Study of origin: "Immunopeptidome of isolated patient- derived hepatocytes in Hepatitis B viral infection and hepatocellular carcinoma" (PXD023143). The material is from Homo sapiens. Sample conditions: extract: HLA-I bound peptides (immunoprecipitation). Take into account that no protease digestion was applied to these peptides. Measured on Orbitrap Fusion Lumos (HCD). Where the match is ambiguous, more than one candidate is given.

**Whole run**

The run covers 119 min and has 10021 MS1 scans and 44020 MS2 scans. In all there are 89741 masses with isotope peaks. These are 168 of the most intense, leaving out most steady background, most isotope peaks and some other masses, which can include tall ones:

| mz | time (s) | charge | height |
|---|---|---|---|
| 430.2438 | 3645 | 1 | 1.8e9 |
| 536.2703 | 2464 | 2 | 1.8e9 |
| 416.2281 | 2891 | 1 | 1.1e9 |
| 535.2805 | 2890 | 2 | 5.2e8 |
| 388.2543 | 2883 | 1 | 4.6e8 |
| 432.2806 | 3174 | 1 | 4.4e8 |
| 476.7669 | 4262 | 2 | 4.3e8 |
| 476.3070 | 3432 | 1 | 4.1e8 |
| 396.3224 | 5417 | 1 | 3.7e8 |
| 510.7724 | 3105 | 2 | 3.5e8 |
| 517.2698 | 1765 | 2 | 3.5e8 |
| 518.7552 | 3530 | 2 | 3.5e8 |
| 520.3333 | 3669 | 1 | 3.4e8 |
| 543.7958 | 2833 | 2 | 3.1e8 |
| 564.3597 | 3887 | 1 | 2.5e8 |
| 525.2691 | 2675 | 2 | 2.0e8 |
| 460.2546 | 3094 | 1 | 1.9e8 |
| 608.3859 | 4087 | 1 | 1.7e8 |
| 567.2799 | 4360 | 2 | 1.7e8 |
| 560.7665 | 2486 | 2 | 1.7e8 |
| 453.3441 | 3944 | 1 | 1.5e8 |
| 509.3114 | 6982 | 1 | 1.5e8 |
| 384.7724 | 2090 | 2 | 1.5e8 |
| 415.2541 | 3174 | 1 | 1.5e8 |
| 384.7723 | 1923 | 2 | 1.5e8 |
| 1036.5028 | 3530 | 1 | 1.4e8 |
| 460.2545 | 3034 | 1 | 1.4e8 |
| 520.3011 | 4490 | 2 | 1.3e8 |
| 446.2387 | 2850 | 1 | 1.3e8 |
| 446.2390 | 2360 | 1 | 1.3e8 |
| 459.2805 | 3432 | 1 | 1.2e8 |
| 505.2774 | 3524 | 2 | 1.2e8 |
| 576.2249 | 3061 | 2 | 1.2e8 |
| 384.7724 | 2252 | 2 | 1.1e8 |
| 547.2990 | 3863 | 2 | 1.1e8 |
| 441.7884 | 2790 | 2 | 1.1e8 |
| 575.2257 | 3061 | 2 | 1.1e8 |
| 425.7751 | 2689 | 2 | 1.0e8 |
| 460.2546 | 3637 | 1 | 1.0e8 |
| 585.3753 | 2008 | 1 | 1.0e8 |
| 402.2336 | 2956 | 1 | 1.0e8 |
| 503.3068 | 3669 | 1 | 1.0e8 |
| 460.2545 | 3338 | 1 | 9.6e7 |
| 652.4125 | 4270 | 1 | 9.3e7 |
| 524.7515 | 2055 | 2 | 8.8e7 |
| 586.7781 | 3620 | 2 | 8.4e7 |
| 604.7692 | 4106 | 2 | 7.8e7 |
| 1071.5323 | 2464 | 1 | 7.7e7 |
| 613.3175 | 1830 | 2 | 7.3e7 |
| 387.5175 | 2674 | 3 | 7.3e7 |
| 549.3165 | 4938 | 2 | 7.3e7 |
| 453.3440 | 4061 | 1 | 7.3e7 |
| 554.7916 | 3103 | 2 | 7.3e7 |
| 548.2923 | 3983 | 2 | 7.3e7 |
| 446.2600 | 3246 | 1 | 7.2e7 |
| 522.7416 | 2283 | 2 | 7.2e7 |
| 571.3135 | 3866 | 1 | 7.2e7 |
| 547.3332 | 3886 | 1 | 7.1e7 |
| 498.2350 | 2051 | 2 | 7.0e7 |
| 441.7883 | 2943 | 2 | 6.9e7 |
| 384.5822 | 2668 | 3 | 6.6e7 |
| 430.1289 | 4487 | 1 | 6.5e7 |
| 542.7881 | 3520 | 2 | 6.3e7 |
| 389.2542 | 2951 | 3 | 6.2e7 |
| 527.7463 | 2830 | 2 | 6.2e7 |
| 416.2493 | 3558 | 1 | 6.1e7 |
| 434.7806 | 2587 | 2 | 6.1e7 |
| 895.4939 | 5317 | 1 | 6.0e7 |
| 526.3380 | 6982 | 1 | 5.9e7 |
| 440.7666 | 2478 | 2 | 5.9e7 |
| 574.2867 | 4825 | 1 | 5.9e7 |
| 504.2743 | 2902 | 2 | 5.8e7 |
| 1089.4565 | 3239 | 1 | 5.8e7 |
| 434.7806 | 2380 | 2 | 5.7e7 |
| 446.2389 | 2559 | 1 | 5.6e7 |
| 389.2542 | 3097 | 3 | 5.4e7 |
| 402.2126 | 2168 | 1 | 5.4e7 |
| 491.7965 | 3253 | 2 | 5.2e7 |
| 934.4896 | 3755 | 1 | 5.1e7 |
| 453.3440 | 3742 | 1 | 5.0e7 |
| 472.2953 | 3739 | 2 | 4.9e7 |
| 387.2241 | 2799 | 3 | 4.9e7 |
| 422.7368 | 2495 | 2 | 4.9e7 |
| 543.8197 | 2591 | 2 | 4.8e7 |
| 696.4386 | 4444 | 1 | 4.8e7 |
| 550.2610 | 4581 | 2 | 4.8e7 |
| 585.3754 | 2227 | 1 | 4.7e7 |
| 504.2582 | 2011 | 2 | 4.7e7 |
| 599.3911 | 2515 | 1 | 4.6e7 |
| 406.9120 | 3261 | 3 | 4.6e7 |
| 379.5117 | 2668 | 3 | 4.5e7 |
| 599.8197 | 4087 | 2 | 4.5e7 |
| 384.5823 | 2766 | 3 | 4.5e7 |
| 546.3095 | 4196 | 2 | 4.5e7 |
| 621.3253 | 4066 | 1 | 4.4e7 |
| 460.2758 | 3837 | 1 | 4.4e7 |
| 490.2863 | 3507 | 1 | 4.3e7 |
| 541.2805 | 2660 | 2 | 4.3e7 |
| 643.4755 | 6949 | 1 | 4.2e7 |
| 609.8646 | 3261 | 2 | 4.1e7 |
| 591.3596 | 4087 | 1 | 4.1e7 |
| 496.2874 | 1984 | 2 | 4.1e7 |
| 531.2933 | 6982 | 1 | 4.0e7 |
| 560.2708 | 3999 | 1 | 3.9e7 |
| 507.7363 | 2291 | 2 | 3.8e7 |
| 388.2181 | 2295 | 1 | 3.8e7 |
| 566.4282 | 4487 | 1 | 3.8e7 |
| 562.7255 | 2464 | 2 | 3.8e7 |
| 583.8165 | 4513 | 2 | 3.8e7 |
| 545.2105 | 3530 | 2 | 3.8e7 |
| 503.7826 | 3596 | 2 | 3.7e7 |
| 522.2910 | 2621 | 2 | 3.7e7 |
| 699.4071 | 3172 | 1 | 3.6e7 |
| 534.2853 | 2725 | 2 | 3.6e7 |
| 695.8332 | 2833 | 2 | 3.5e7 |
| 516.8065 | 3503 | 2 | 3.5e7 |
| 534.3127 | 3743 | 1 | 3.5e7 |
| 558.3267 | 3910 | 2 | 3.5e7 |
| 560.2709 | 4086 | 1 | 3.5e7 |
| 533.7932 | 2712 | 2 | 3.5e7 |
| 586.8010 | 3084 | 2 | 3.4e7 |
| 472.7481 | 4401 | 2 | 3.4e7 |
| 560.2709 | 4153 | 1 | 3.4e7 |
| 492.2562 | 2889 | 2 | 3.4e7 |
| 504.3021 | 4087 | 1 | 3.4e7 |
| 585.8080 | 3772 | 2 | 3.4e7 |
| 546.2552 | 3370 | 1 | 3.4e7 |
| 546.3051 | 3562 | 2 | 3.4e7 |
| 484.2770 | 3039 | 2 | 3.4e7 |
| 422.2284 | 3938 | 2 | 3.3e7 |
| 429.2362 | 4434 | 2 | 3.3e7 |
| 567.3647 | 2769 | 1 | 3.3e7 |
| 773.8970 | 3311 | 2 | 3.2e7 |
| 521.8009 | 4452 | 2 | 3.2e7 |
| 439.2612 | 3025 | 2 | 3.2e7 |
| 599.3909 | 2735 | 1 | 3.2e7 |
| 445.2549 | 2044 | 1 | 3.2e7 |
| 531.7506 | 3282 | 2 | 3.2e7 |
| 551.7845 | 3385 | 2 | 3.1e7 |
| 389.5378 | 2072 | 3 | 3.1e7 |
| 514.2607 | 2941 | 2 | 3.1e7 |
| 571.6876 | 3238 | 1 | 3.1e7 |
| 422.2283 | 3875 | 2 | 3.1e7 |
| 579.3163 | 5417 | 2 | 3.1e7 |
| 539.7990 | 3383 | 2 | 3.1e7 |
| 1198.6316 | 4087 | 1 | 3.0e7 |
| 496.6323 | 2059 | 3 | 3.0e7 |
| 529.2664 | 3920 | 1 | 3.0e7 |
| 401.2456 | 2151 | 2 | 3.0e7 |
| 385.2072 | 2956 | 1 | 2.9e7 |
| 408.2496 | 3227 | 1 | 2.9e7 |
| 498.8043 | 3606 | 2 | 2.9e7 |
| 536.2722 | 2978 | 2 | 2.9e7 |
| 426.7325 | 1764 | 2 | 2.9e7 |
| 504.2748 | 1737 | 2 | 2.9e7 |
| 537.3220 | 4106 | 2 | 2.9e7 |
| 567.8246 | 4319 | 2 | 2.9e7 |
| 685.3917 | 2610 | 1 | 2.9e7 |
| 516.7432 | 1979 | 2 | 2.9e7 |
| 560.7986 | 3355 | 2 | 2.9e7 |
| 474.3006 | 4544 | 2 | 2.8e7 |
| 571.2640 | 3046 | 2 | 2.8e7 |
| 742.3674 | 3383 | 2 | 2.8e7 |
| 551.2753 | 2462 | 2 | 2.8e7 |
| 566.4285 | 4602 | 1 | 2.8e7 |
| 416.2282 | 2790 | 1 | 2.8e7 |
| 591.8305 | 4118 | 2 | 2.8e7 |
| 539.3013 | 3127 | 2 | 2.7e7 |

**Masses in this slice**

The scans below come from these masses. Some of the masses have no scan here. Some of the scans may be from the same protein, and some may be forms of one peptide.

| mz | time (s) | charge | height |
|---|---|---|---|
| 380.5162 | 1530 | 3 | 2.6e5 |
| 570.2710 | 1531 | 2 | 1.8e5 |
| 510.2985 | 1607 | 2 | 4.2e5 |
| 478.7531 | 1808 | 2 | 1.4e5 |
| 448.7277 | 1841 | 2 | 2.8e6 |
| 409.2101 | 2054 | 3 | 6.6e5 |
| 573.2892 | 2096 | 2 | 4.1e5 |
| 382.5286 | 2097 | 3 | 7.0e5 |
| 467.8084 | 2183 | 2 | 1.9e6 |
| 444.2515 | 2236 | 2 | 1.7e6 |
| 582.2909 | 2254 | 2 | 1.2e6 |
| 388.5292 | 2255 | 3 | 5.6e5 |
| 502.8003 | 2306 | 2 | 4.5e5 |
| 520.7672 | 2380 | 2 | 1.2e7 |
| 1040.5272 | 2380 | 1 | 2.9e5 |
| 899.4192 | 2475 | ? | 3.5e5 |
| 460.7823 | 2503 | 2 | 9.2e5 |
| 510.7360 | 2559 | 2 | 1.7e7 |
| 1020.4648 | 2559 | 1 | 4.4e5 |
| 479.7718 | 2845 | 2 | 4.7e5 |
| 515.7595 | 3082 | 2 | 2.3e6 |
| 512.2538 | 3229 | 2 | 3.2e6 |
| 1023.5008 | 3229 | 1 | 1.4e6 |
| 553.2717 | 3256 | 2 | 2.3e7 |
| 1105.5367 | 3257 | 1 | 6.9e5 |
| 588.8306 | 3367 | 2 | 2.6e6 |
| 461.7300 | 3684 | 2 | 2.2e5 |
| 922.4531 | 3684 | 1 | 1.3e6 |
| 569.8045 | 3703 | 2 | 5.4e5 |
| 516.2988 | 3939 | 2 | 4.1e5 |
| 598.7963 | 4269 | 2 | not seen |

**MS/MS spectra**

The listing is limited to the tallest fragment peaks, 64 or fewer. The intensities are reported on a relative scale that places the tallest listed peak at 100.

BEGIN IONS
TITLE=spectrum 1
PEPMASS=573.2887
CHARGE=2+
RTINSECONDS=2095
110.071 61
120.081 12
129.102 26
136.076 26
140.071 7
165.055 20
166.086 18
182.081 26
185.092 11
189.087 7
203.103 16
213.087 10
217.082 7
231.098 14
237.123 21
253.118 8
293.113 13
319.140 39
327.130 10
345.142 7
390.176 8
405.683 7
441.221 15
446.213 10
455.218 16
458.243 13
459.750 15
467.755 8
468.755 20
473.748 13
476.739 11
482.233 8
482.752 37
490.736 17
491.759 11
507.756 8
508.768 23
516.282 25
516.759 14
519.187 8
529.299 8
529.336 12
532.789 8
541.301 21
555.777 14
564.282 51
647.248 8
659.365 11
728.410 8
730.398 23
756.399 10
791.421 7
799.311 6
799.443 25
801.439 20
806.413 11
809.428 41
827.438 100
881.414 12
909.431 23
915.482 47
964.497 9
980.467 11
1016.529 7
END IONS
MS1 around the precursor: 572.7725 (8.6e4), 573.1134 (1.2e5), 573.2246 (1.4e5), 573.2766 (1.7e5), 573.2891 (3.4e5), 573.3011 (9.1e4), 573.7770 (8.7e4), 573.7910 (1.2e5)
Ions assigned: {"110.071": "imm(H)", "136.076": "imm(Y)", "182.081": "y1", "203.103": "a2", "213.087": "b2-H2O", "231.098": "b2", "319.140": "y2", "327.130": "b3-H2O", "345.142": "b3", "390.176": "y3", "458.243": "y8++", "473.748": "b9-H2O++", "482.752": "b9++", "508.768": "y9++", "564.282": "parent-H2O++", "659.365": "y5", "728.410": "a7", "730.398": "y6", "756.399": "b7", "799.443": "a8", "801.439": "y7", "809.428": "b8-H2O", "827.438": "b8", "915.482": "y8", "964.497": "b9", "1016.529": "y9"}
Putative IDs: {"ETNAARLAHY": 0.99}

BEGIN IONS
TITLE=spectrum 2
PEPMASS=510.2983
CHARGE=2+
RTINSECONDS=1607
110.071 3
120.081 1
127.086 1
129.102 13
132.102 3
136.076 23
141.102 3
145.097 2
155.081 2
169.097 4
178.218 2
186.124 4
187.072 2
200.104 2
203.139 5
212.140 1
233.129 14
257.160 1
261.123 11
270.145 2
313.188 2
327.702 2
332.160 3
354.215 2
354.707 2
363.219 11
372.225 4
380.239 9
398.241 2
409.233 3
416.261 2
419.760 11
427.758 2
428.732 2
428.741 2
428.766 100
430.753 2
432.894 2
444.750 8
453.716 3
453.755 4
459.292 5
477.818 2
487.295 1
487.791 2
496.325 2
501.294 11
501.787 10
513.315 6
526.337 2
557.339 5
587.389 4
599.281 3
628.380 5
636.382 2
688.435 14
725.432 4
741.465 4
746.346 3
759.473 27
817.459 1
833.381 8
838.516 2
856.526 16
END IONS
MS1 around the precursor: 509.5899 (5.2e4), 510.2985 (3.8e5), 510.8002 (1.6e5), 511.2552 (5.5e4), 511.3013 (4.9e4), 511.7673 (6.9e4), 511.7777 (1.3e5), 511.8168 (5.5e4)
Ions assigned: {"132.102": "y1", "136.076": "imm(Y)", "141.102": "int(PA-CO)", "169.097": "int(PA)", "200.104": "int(QA)", "203.139": "y2", "233.129": "a2", "257.160": "int(KQ)", "261.123": "b2", "270.145": "int(PAT)", "313.188": "y3-H2O", "332.160": "b3", "380.239": "y7++", "398.241": "int(PATK)", "409.233": "b7++", "419.760": "y8-H2O++", "428.766": "y8++", "444.750": "b8++", "459.292": "y4", "501.294": "parent-H2O++", "501.787": "parent-NH3++", "526.337": "int(PATKK)", "587.389": "y5", "688.435": "y6", "741.465": "y7-H2O", "759.473": "y7", "817.459": "b7", "838.516": "y8-H2O", "856.526": "y8"}
Putative IDs: {"YPATKKQAL": 0.99}

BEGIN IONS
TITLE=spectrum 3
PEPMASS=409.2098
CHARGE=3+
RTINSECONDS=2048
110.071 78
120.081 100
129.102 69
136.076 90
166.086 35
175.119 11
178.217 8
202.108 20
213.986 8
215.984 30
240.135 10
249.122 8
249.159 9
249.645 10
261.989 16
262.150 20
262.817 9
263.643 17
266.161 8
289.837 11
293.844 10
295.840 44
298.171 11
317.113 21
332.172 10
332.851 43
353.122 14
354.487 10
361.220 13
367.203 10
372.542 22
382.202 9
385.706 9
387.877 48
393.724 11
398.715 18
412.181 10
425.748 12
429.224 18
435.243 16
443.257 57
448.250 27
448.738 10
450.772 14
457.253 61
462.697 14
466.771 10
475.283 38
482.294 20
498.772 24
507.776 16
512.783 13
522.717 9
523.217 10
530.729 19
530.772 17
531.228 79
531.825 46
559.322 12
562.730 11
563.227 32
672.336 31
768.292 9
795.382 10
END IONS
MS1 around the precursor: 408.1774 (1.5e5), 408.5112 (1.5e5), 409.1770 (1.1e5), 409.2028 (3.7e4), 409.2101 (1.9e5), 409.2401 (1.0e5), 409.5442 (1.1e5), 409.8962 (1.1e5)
Ions assigned: {"110.071": "imm(H)", "120.081": "imm(F)", "136.076": "imm(Y)", "166.086": "y1", "249.122": "y2-CH4SO", "266.161": "b2", "387.877": "parent-CH4SO+++", "398.715": "b6-H2O++", "429.224": "b3", "448.250": "b7-H2O++", "448.738": "b7-NH3++", "457.253": "b7++", "530.772": "b8++"}
Putative IDs: {"HKYRQTVM[Oxidation]F": 0.90}

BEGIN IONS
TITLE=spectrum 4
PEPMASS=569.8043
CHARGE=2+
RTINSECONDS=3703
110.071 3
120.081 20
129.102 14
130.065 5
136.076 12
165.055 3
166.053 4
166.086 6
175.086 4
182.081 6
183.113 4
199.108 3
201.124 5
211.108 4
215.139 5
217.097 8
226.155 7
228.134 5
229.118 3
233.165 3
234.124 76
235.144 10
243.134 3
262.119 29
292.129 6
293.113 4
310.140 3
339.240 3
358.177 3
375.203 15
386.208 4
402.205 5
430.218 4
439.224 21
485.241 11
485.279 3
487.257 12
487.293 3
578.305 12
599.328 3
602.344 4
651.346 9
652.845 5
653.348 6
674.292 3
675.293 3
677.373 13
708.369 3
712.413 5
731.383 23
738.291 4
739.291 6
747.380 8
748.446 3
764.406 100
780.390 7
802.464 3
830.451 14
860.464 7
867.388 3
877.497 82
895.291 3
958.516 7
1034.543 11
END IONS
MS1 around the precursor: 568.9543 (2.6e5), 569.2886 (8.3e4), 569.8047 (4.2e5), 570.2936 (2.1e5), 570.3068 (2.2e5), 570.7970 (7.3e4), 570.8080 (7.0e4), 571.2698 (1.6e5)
Ions assigned: {"120.081": "imm(F)", "166.086": "y1", "183.113": "int(IS-H2O)", "201.124": "int(IS)", "234.124": "a2", "262.119": "b2", "358.177": "b3-NH3", "375.203": "b3", "578.305": "y4", "677.373": "y5", "747.380": "y6-NH3", "764.406": "y6", "860.464": "y7-NH3", "877.497": "y7"}
Putative IDs: {"NFISVRQQF": 0.99}

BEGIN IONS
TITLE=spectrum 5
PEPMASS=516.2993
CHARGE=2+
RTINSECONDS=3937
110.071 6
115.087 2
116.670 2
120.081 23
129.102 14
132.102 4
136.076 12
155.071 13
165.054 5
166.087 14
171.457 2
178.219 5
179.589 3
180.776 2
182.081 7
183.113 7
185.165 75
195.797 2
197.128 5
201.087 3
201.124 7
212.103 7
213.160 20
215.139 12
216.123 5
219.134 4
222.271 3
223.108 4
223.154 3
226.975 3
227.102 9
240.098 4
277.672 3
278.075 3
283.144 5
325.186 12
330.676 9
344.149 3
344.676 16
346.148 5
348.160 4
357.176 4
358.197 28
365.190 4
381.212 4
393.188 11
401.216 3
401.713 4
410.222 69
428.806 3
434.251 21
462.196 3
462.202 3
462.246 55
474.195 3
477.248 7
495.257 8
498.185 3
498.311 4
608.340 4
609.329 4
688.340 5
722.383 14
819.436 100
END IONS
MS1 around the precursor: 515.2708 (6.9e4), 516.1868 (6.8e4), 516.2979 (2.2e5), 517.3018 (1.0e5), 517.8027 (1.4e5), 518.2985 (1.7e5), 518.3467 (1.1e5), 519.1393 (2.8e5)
Ions assigned: {"110.071": "imm(H)", "132.102": "y1", "185.165": "a2", "212.103": "int(PN)", "213.160": "b2", "227.102": "int(PE)", "325.186": "int(LPN)", "358.197": "y3", "401.216": "y7-H2O++", "401.713": "y7-NH3++", "410.222": "y7++", "462.246": "int(PNIH)", "477.248": "y4-H2O", "495.257": "y4", "608.340": "y5", "688.340": "int(PNIHPE)", "722.383": "y6", "819.436": "y7"}
Putative IDs: {"VLPNIHPEL": 0.95}

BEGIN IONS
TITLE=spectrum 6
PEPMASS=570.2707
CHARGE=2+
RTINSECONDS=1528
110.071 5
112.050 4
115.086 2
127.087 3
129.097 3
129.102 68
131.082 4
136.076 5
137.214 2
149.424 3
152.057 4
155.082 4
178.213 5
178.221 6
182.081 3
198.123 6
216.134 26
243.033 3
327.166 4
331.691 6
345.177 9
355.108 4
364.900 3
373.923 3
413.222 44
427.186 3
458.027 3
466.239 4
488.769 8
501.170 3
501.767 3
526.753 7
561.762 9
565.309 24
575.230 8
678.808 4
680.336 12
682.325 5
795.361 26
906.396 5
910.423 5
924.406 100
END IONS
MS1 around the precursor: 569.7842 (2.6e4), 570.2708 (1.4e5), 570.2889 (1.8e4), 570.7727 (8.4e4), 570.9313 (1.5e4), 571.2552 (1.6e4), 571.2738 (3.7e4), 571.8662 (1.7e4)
Ions assigned: {"136.076": "imm(Y)", "182.081": "y1", "198.123": "b2-H2O", "216.134": "b2", "327.166": "b3-H2O", "345.177": "b3", "466.239": "y3", "526.753": "y8++", "561.762": "parent-NH3++", "565.309": "y4", "575.230": "b5", "680.336": "y5", "795.361": "y6", "906.396": "y7-H2O", "924.406": "y7"}
Putative IDs: {"SKEDDVRQY": 0.99}

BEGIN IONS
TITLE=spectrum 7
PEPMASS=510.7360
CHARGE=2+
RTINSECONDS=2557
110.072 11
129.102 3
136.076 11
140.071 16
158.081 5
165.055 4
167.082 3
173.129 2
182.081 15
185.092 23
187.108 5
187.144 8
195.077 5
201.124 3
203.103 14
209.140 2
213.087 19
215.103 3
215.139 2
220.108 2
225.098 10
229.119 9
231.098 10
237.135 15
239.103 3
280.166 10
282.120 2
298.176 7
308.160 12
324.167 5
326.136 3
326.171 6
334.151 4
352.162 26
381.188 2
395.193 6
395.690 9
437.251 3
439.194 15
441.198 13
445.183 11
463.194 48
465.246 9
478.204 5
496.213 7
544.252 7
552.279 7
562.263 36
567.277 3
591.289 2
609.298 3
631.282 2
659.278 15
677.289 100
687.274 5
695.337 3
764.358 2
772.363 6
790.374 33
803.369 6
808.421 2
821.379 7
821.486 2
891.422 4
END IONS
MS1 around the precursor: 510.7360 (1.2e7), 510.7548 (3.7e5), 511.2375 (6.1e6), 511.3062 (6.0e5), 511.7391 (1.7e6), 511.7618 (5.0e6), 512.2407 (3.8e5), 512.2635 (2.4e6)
Ions assigned: {"110.072": "imm(H)", "136.076": "imm(Y)", "182.081": "y1", "187.108": "int(DV-CO)", "187.144": "int(TI-CO)", "201.124": "int(ID-CO)", "203.103": "a2", "209.140": "int(VH-CO)", "213.087": "b2-H2O", "215.103": "int(DV)", "215.139": "int(TI)", "225.098": "int(HS)", "229.119": "int(ID)", "231.098": "b2", "237.135": "int(VH)", "239.103": "y2", "282.120": "int(HSG)", "324.167": "int(VHS)", "326.136": "y3", "326.171": "b3-H2O", "352.162": "int(DVH)", "381.188": "int(VHSG)", "395.690": "y7++", "439.194": "int(DVHS)", "441.198": "b4-H2O", "445.183": "y4-H2O", "463.194": "y4", "465.246": "int(IDVH)", "544.252": "y5-H2O", "562.263": "y5", "659.278": "y6-H2O", "677.289": "y6", "695.337": "b6", "764.358": "b7-H2O", "772.363": "y7-H2O", "790.374": "y7", "821.379": "b8-H2O", "891.422": "y8"}
Putative IDs: {"ETIDVHSGY": 0.99}

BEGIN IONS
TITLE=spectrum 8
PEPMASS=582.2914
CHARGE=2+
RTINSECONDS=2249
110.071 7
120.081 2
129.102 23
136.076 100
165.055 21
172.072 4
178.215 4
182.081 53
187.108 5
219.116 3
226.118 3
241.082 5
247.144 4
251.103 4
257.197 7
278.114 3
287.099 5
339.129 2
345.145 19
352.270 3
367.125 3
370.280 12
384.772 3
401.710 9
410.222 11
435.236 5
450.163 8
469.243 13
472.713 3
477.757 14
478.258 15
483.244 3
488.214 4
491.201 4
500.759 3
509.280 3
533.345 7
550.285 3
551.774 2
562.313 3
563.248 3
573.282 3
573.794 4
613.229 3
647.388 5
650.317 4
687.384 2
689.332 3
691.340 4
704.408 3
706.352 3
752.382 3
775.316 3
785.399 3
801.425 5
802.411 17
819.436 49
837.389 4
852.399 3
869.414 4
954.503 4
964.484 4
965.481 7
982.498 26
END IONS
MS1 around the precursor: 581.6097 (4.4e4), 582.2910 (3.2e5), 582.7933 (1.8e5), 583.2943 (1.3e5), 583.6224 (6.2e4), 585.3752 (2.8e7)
Ions assigned: {"136.076": "imm(Y)", "172.072": "int(NG)", "182.081": "y1", "257.197": "b2", "278.114": "int(YN)", "287.099": "int(NGD)", "345.145": "y2", "352.270": "b3-H2O", "370.280": "b3", "401.710": "b7-NH3++", "410.222": "b7++", "450.163": "int(YNGD)", "483.244": "b8-NH3++", "533.345": "b4", "573.282": "parent-H2O++", "613.229": "y5-H2O", "647.388": "b5", "687.384": "b6-NH3", "704.408": "b6", "801.425": "b7-H2O", "802.411": "b7-NH3", "819.436": "b7", "954.503": "a8", "964.484": "b8-H2O", "965.481": "b8-NH3", "982.498": "b8"}
Putative IDs: {"KKIYNGDYY": 0.99}

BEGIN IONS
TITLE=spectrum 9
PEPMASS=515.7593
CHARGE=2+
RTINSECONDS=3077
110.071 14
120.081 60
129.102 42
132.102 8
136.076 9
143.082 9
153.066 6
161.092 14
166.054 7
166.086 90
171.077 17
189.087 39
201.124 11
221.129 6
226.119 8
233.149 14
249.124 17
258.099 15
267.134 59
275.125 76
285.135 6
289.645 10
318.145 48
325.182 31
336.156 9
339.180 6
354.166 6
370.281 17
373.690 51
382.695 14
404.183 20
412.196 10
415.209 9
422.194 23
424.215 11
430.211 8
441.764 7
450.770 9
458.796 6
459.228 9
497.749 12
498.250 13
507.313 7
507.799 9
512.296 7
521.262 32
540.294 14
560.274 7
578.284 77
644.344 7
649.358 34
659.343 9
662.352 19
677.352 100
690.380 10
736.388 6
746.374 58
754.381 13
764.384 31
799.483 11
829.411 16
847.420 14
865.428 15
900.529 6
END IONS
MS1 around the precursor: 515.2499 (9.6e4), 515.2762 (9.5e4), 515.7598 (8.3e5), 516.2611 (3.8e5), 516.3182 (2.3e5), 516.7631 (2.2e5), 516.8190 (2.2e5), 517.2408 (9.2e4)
Ions assigned: {"110.071": "imm(H)", "120.081": "imm(F)", "161.092": "int(ST-CO)", "166.086": "y1", "171.077": "int(ST-H2O)", "189.087": "int(ST)", "249.124": "y2-H2O", "267.134": "y2", "275.125": "b2", "285.135": "int(HF)", "289.645": "b5++", "336.156": "y3-H2O", "339.180": "b6++", "354.166": "y3", "373.690": "b7-H2O++", "382.695": "b7++", "404.183": "b3-H2O", "422.194": "b3", "424.215": "b8-H2O++", "521.262": "b4", "560.274": "b5-H2O", "578.284": "b5", "649.358": "a6", "659.343": "b6-H2O", "677.352": "b6", "736.388": "a7", "746.374": "b7-H2O", "764.384": "b7", "847.420": "b8-H2O", "865.428": "b8"}
Putative IDs: {"HHFVGVSTF": 0.99}

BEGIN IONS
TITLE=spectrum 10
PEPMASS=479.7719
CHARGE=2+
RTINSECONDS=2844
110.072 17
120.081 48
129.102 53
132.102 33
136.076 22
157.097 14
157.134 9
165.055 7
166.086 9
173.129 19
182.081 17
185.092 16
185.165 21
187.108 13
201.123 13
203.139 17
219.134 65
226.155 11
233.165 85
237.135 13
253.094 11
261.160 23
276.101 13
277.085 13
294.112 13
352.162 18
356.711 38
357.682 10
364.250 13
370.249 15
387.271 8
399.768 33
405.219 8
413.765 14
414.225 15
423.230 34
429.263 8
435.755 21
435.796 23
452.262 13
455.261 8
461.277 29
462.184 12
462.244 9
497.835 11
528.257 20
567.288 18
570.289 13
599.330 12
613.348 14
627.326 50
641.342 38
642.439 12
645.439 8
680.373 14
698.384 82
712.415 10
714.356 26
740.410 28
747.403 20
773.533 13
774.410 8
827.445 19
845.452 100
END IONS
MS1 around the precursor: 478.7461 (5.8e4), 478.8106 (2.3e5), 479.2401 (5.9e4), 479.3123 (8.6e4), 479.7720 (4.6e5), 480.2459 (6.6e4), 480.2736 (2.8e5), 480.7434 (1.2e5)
Ions assigned: {"110.072": "imm(H)", "120.081": "imm(F)", "132.102": "y1", "187.108": "int(VS)", "201.123": "y2-H2O", "219.134": "y2", "233.165": "a2", "237.135": "int(HV)", "253.094": "int(DH)", "261.160": "b2", "352.162": "int(DHV)", "405.219": "b7-H2O++", "414.225": "b7++", "423.230": "y7++", "455.261": "y4", "528.257": "int(FKDH)", "570.289": "y5", "613.348": "a5", "641.342": "b5", "680.373": "y6-H2O", "698.384": "y6", "712.415": "a6", "740.410": "b6", "827.445": "b7", "845.452": "y7"}
Putative IDs: {"IFKDHVSL": 0.99}

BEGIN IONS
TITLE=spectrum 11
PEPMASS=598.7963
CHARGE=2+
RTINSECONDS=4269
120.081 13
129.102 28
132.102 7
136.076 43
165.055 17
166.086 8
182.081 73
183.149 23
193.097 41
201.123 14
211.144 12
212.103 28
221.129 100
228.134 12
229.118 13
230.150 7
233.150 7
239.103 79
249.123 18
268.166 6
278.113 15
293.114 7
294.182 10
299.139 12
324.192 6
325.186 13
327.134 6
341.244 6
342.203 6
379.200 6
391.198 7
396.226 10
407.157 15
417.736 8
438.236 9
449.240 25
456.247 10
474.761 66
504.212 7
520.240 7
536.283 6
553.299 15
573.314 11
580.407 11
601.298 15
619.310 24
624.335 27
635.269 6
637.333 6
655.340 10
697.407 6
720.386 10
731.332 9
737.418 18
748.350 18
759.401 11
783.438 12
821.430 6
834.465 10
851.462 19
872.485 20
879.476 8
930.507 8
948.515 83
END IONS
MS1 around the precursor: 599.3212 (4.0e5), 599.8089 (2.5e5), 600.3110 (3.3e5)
Ions assigned: {"136.076": "imm(Y)", "182.081": "y1", "201.123": "a2", "229.118": "b2", "239.103": "y2", "268.166": "int(PIG)", "324.192": "b3-H2O", "342.203": "b3", "391.198": "int(INY)", "407.157": "int(NYE)", "438.236": "b4-H2O", "449.240": "y4", "456.247": "b4", "504.212": "int(NYEP)", "520.240": "int(INYE)", "601.298": "b5-H2O", "619.310": "b5", "731.332": "b6-NH3", "748.350": "b6"}
Putative IDs: {"EVINYEPIGY": 0.99}

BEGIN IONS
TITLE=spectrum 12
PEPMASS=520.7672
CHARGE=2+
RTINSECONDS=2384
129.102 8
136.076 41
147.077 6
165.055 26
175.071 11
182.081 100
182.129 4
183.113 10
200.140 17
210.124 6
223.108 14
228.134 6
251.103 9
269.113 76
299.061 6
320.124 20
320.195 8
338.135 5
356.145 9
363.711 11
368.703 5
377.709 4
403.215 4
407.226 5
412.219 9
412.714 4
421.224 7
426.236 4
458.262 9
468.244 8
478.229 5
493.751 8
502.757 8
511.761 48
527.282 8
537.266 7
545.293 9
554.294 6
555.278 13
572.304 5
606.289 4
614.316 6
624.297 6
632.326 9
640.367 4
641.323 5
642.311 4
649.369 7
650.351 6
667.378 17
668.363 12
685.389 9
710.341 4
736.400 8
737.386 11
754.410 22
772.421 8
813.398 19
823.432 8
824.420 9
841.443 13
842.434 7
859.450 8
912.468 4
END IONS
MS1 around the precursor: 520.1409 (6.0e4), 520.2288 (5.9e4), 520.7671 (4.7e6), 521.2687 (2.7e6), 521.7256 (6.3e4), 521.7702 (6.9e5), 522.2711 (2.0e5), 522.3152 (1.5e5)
Ions assigned: {"136.076": "imm(Y)", "147.077": "int(SS-CO)", "175.071": "int(SS)", "182.081": "y1", "200.140": "a2", "210.124": "b2-H2O", "228.134": "b2", "251.103": "y2-H2O", "269.113": "y2", "338.135": "y3-H2O", "356.145": "y3", "377.709": "b7-H2O++", "421.224": "b8-H2O++", "458.262": "int(KESL)", "468.244": "b4-NH3", "511.761": "parent-H2O++", "554.294": "b5-H2O", "555.278": "b5-NH3", "572.304": "b5", "667.378": "b6-H2O", "668.363": "b6-NH3", "685.389": "b6", "754.410": "b7-H2O", "772.421": "b7", "813.398": "y7", "841.443": "b8-H2O", "842.434": "b8-NH3", "859.450": "b8", "912.468": "y8"}
Putative IDs: {"QVKESLSSY": 0.99}

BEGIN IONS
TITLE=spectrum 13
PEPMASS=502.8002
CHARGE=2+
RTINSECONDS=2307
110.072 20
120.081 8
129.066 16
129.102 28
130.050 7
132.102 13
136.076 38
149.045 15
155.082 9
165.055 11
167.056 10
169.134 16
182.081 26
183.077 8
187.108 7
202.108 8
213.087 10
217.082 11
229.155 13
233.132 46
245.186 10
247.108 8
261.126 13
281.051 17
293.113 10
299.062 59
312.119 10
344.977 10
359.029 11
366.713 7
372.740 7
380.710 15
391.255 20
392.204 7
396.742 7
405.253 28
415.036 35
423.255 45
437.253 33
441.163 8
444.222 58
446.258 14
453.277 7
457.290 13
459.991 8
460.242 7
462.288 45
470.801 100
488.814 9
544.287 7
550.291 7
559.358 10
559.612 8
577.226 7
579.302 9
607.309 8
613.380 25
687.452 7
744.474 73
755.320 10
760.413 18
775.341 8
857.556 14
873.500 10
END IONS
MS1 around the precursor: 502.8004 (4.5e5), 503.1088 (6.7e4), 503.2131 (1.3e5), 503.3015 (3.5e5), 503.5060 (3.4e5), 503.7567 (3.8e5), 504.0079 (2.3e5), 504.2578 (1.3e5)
Ions assigned: {"132.102": "y1", "233.132": "a2", "245.186": "y2", "261.126": "b2", "372.740": "y7++", "380.710": "b7++", "437.253": "b8++", "470.801": "parent-CH4SO++", "559.358": "y5", "687.452": "y6", "744.474": "y7", "760.413": "b7", "857.556": "y8", "873.500": "b8"}
Putative IDs: {"M[Oxidation]LGKRSAIL": 0.99}

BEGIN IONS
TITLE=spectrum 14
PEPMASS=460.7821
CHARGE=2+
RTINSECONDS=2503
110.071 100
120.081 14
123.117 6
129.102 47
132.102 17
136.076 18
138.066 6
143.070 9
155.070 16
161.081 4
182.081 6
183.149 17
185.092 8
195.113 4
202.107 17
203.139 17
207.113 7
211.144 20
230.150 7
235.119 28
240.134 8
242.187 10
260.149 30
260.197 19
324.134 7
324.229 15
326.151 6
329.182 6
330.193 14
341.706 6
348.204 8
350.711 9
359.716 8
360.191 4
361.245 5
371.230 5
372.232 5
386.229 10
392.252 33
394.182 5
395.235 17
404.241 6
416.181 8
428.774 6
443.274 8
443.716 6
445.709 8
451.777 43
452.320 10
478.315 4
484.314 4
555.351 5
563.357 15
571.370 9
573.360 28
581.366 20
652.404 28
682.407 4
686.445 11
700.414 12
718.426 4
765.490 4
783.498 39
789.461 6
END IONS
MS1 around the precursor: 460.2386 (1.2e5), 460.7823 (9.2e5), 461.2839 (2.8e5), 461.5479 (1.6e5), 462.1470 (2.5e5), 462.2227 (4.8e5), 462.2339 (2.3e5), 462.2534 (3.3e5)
Ions assigned: {"110.071": "imm(H)", "132.102": "y1", "183.149": "int(PI-CO)", "203.139": "y2", "211.144": "int(PI)", "235.119": "b2", "242.187": "int(IK)", "324.229": "int(PII)", "329.182": "int(KEA)", "330.193": "b3-H2O", "348.204": "b3", "350.711": "b6-H2O++", "359.716": "b6++", "371.230": "int(IKE)", "386.229": "b7-H2O++", "392.252": "y7++", "395.235": "b7++", "443.274": "b4-H2O", "451.777": "parent-H2O++", "452.320": "int(PIIK)", "484.314": "int(IIKE)", "555.351": "y5-H2O", "571.370": "b5-H2O", "573.360": "y5", "581.366": "int(PIIKE)", "652.404": "int(PIIKEA)", "686.445": "y6", "700.414": "b6-H2O", "718.426": "b6", "765.490": "y7-H2O", "783.498": "y7", "789.461": "b7"}
Putative IDs: {"HPIIKEAL": 0.99}

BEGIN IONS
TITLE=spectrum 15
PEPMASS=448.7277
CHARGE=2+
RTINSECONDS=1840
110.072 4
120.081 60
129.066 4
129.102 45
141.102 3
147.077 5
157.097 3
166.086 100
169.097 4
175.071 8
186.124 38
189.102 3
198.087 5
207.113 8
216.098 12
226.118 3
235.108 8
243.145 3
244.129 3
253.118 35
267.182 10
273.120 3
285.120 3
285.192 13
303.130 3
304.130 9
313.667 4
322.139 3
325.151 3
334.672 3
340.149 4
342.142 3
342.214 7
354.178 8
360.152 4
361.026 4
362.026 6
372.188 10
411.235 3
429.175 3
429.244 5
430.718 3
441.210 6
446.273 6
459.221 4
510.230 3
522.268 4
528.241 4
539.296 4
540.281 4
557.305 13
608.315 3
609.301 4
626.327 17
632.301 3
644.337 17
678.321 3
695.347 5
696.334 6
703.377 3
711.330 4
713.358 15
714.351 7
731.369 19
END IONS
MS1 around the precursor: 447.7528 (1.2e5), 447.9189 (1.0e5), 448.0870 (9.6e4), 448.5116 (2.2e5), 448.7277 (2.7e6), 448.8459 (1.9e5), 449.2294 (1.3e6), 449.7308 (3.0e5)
Ions assigned: {"120.081": "imm(F)", "129.102": "int(VG-CO)", "147.077": "int(SS-CO)", "157.097": "int(VG)", "166.086": "y1", "169.097": "b2-NH3", "175.071": "int(SS)", "186.124": "b2", "198.087": "int(SQ-H2O)", "216.098": "int(SQ)", "226.118": "int(VGS-H2O)", "235.108": "y2-H2O", "244.129": "int(VGS)", "253.118": "y2", "267.182": "b3-H2O", "273.120": "int(GSQ)", "285.120": "int(SQS-H2O)", "285.192": "b3", "303.130": "int(SQS)", "313.667": "b7-H2O++", "322.139": "y3-H2O", "340.149": "y3", "342.214": "b4", "360.152": "int(GSQS)", "372.188": "int(VGSQ)", "411.235": "b5-H2O", "429.244": "b5", "539.296": "b6-H2O", "540.281": "b6-NH3", "557.305": "b6", "626.327": "b7-H2O", "644.337": "b7", "703.377": "a8", "711.330": "y7", "713.358": "b8-H2O", "731.369": "b8"}
Putative IDs: {"GKVGSQSSF": 0.99}

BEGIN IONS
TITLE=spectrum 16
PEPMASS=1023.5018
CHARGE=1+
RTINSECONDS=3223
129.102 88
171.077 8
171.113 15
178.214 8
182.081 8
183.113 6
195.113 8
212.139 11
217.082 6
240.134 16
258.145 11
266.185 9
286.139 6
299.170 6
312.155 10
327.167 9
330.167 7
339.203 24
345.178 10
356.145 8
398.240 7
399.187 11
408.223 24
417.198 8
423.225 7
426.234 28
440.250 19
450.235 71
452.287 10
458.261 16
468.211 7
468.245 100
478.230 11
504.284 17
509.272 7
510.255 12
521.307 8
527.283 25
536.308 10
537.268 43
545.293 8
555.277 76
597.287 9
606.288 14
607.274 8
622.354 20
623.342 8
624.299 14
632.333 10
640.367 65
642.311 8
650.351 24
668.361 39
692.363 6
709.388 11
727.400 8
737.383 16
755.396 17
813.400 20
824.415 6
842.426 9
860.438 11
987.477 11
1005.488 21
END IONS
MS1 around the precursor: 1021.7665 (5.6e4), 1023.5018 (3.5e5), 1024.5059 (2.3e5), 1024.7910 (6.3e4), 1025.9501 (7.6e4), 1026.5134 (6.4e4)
Relative to scan 12, the neutral mass is about 17.03 Da lighter. Shared peaks include scan 12's y1, y3 and y7. Shifted by that mass: that scan's b5 to 555.277, b6 to 668.361, b7 to 755.396, b8 to 842.426.
Ions assigned: {"182.081": "y1", "183.113": "a2", "217.082": "int(ES)", "240.134": "int(KE-H2O)", "258.145": "int(KE)", "312.155": "int(ESL-H2O)", "327.167": "int(KES-H2O)", "330.167": "int(ESL)", "339.203": "b3", "345.178": "int(KES)", "356.145": "y3", "417.198": "int(ESLS)", "440.250": "a4", "450.235": "b4-H2O", "458.261": "int(KESL)", "468.245": "b4", "527.283": "a5", "537.268": "b5-H2O", "555.277": "b5", "640.367": "a6", "650.351": "b6-H2O", "668.361": "b6", "727.400": "a7", "737.383": "b7-H2O", "755.396": "b7", "813.400": "y7", "824.415": "b8-H2O", "842.426": "b8", "1005.488": "parent-H2O"}
Putative IDs: {"[Gln->pyro-Glu]-QVKESLSSY": 0.99}

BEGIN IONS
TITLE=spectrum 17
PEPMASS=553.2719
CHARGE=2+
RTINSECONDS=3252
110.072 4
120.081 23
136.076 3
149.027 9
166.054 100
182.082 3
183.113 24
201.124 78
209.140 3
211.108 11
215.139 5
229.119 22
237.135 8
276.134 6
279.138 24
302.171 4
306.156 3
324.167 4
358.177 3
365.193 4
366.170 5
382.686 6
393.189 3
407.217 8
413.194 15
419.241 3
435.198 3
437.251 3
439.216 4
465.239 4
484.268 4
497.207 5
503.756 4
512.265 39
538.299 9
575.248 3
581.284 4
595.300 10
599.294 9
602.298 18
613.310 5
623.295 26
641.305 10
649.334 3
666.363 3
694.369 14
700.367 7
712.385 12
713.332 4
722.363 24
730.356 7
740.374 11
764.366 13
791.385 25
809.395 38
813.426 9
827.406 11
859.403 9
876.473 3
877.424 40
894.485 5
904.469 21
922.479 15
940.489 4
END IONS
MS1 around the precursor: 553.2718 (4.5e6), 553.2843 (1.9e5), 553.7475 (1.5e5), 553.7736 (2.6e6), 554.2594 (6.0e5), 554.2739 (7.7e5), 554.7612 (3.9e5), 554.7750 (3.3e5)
Ions assigned: {"110.072": "imm(H)", "120.081": "imm(F)", "166.054": "y1", "201.124": "a2", "209.140": "int(HV-CO)", "211.108": "b2-H2O", "215.139": "y2-CH4SO", "229.119": "b2", "237.135": "int(HV)", "276.134": "int(FQ)", "279.138": "y2", "302.171": "y3-CH4SO", "306.156": "int(HVS-H2O)", "324.167": "int(HVS)", "358.177": "b3-H2O", "365.193": "int(QHV)", "366.170": "y3", "407.217": "y7-CH4SO++", "413.194": "int(FQH)", "437.251": "int(HVSL)", "439.216": "y7++", "465.239": "y4", "512.265": "int(VFQH)", "538.299": "y5-CH4SO", "602.298": "y5", "613.310": "a5", "623.295": "b5-H2O", "641.305": "b5", "713.332": "y6-NH3", "722.363": "b6-H2O", "730.356": "y6", "740.374": "b6", "809.395": "b7-H2O", "813.426": "y7-CH4SO", "827.406": "b7", "877.424": "y7", "922.479": "b8-H2O", "940.489": "b8"}
Putative IDs: {"EVFQHVSLM[Oxidation]": 0.99}

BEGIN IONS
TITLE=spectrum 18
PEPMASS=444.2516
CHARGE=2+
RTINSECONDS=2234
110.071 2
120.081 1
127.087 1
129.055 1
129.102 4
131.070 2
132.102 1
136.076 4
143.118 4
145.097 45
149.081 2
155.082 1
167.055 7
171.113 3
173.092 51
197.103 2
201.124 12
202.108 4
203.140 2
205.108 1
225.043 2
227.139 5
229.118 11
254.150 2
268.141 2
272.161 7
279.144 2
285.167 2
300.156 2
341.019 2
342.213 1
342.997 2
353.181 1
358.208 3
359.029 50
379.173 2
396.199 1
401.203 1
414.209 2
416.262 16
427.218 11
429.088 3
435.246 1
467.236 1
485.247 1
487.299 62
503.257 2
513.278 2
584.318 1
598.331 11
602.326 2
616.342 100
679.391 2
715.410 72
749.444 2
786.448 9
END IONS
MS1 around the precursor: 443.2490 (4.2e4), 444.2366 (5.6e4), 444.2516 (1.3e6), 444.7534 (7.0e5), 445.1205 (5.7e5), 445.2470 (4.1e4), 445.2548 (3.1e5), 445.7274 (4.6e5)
Ions assigned: {"132.102": "y1", "143.118": "int(AV-CO)", "145.097": "a2", "155.082": "b2-H2O", "171.113": "int(AV)", "173.092": "b2", "201.124": "int(VE-CO)", "203.140": "y2", "229.118": "int(VE)", "254.150": "b3-H2O", "272.161": "b3", "285.167": "int(AGR)", "300.156": "int(AVE)", "342.213": "y3-NH3", "358.208": "y7++", "401.203": "b4", "414.209": "int(EAGR)", "416.262": "y4", "435.246": "parent-H2O++", "487.299": "y5", "598.331": "y6-H2O", "616.342": "y6", "715.410": "y7", "786.448": "y8"}
Putative IDs: {"TAVEAGRAL": 0.99}

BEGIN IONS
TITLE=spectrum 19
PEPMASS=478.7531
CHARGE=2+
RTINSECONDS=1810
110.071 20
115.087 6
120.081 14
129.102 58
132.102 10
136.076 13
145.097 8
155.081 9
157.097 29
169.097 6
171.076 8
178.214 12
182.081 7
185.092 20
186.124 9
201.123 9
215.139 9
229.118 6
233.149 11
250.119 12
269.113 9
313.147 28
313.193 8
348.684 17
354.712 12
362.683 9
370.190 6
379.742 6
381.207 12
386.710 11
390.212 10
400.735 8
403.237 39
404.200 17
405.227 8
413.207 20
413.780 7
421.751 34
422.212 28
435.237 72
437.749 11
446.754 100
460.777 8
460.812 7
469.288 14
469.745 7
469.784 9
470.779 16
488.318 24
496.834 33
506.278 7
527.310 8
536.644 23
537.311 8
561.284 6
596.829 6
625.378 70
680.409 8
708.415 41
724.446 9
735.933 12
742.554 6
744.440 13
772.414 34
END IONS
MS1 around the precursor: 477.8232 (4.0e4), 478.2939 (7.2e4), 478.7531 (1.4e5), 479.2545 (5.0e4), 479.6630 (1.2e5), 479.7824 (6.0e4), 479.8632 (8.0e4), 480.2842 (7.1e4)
Ions assigned: {"110.071": "imm(H)", "132.102": "y1", "157.097": "a2", "185.092": "b2", "215.139": "y2-H2O", "233.149": "y2", "313.147": "b5++", "313.193": "y5++", "354.712": "y6-CH4SO++", "362.683": "b6++", "386.710": "y6++", "403.237": "y7-CH4SO++", "404.200": "b7-H2O++", "413.207": "b7++", "435.237": "y7++", "446.754": "parent-CH4SO++", "469.745": "parent-H2O++", "488.318": "y4", "625.378": "y5", "708.415": "y6-CH4SO", "772.414": "y6"}
Putative IDs: {"SPM[Oxidation]HRVTL": 0.98}

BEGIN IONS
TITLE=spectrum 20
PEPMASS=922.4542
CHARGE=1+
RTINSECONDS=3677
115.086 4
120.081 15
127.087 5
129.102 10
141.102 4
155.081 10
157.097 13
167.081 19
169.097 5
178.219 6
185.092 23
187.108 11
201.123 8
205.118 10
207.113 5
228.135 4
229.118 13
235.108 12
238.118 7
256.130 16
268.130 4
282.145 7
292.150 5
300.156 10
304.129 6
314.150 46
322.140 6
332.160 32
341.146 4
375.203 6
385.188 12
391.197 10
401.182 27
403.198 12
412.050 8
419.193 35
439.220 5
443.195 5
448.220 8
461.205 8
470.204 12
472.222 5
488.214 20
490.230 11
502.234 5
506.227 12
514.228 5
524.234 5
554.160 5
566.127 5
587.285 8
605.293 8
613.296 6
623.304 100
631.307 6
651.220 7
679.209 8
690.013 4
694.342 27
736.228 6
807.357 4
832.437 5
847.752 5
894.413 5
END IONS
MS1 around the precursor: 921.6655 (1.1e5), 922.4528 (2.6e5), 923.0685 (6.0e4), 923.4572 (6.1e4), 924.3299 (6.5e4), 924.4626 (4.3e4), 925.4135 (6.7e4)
Ions assigned: {"120.081": "imm(F)", "187.108": "y2-H2O", "201.123": "a2", "205.118": "y2", "229.118": "b2", "238.118": "int(APS-H2O)", "256.130": "int(APS)", "292.150": "y3", "300.156": "b3", "304.129": "int(SFS-H2O)", "314.150": "int(PSF-H2O)", "322.140": "int(SFS)", "332.160": "int(PSF)", "403.198": "int(APSF)", "419.193": "int(PSFS)", "439.220": "y4", "506.227": "int(PSFSS)", "605.293": "y6-H2O", "613.296": "b6-H2O", "623.304": "y6", "631.307": "b6", "694.342": "y7"}
Putative IDs: {"EVAPSFSSV": 0.98}

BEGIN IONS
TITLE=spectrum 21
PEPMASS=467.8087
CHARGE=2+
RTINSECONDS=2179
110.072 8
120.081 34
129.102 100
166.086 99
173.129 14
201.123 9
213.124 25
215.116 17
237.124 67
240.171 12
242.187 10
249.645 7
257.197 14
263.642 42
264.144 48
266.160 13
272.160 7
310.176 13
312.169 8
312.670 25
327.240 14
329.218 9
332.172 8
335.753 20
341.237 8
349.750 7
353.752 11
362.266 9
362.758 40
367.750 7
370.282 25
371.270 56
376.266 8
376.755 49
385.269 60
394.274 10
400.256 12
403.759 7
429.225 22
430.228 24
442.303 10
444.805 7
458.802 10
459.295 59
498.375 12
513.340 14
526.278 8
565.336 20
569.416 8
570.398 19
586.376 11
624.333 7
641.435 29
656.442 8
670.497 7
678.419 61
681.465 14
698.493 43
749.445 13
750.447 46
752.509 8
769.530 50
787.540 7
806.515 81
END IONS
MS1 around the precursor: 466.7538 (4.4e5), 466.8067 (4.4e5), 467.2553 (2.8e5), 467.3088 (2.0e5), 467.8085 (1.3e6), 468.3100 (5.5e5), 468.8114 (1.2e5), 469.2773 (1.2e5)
Ions assigned: {"120.081": "imm(F)", "166.086": "y1", "173.129": "int(SI-CO)", "201.123": "int(SI)", "237.124": "y2", "240.171": "b2-NH3", "242.187": "int(KL)", "257.197": "b2", "272.160": "int(SIA)", "329.218": "int(LKS)", "341.237": "b6-NH3++", "349.750": "b6++", "370.282": "b3", "376.266": "b7-H2O++", "376.755": "b7-NH3++", "385.269": "b7++", "400.256": "int(KSIA)", "403.759": "y7++", "442.303": "int(LKSI)", "458.802": "parent-H2O++", "459.295": "parent-NH3++", "498.375": "b4", "565.336": "y5", "670.497": "a6", "678.419": "y6", "681.465": "b6-NH3", "698.493": "b6", "752.509": "b7-NH3", "769.530": "b7", "806.515": "y7"}
Putative IDs: {"KKLKSIAF": 0.99}

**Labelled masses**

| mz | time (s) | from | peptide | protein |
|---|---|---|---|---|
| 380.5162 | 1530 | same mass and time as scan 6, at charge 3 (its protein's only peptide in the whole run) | SKEDDVRQY | RPS6 (rests on one peptide) |
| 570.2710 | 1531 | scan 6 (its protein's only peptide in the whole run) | SKEDDVRQY | RPS6 (rests on one peptide) |
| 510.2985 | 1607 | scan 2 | YPATKKQAL | RAB3GAP2 |
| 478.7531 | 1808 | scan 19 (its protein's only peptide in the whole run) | SPM[Oxidation]HRVTL | FOCAD (rests on one peptide) |
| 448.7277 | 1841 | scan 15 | GKVGSQSSF | DUSP16 |
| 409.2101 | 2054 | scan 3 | HKYRQTVM[Oxidation]F | DDX23 |
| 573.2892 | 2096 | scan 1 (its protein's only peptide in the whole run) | ETNAARLAHY | CRAT (rests on one peptide) |
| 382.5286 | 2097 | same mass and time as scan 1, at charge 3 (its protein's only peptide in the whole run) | ETNAARLAHY | CRAT (rests on one peptide) |
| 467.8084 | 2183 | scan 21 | KKLKSIAF | MACROH2A1 |
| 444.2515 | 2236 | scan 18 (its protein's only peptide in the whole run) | TAVEAGRAL | PNPLA6 (rests on one peptide) |
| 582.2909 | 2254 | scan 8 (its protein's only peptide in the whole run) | KKIYNGDYY | AXL (rests on one peptide) |
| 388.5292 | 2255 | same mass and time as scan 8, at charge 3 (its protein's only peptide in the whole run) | KKIYNGDYY | AXL (rests on one peptide) |
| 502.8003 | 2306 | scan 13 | M[Oxidation]LGKRSAIL | AIF1 |
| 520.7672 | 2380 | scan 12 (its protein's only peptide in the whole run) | QVKESLSSY | APOC2 (rests on one peptide) |
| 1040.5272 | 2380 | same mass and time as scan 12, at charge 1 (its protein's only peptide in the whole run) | QVKESLSSY | APOC2 (rests on one peptide) |
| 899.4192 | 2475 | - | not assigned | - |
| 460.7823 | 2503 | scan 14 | HPIIKEAL | FRYL |
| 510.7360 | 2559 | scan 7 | ETIDVHSGY | MSMO1 |
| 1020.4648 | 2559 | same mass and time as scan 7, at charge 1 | ETIDVHSGY | MSMO1 |
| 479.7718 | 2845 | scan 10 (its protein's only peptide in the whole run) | IFKDHVSL | UBL5 (rests on one peptide) |
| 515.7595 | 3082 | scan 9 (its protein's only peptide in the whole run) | HHFVGVSTF | ADH1C (rests on one peptide) |
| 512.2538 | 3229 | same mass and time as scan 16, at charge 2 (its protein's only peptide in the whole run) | [Gln->pyro-Glu]-QVKESLSSY | APOC2 (rests on one peptide) |
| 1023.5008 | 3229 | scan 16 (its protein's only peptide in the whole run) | [Gln->pyro-Glu]-QVKESLSSY | APOC2 (rests on one peptide) |
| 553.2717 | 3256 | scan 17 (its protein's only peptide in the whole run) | EVFQHVSLM[Oxidation] | CYP4A11 (or a close relative) (rests on one peptide) |
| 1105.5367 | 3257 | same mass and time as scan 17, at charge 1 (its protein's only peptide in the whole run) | EVFQHVSLM[Oxidation] | CYP4A11 (or a close relative) (rests on one peptide) |
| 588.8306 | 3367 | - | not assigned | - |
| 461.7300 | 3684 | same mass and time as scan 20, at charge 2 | EVAPSFSSV | MYLK |
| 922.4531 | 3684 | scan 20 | EVAPSFSSV | MYLK |
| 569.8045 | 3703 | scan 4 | NFISVRQQF | RAB3GAP2 |
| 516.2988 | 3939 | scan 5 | VLPNIHPEL | MACROH2A1 |
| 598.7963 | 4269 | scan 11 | EVINYEPIGY | MYLK |

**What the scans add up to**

- Scans 2 and 4: 2 peptides of Rab3 GTPase-activating protein non-catalytic subunit (RAB3GAP2, Q9H2M9). These scans cover residues 587-595 and 1208-1216 of its 1393 residues.
- Scans 5 and 21: 2 peptides of Core histone macro-H2A.1 (MACROH2A1, O75367). These scans cover residues 105-113 and 301-308 of its 369 residues.
- Scans 11 and 20: 2 peptides of Myosin light chain kinase, smooth muscle (MYLK, Q15746). These scans cover residues 511-519 and 1631-1640 of its 1914 residues.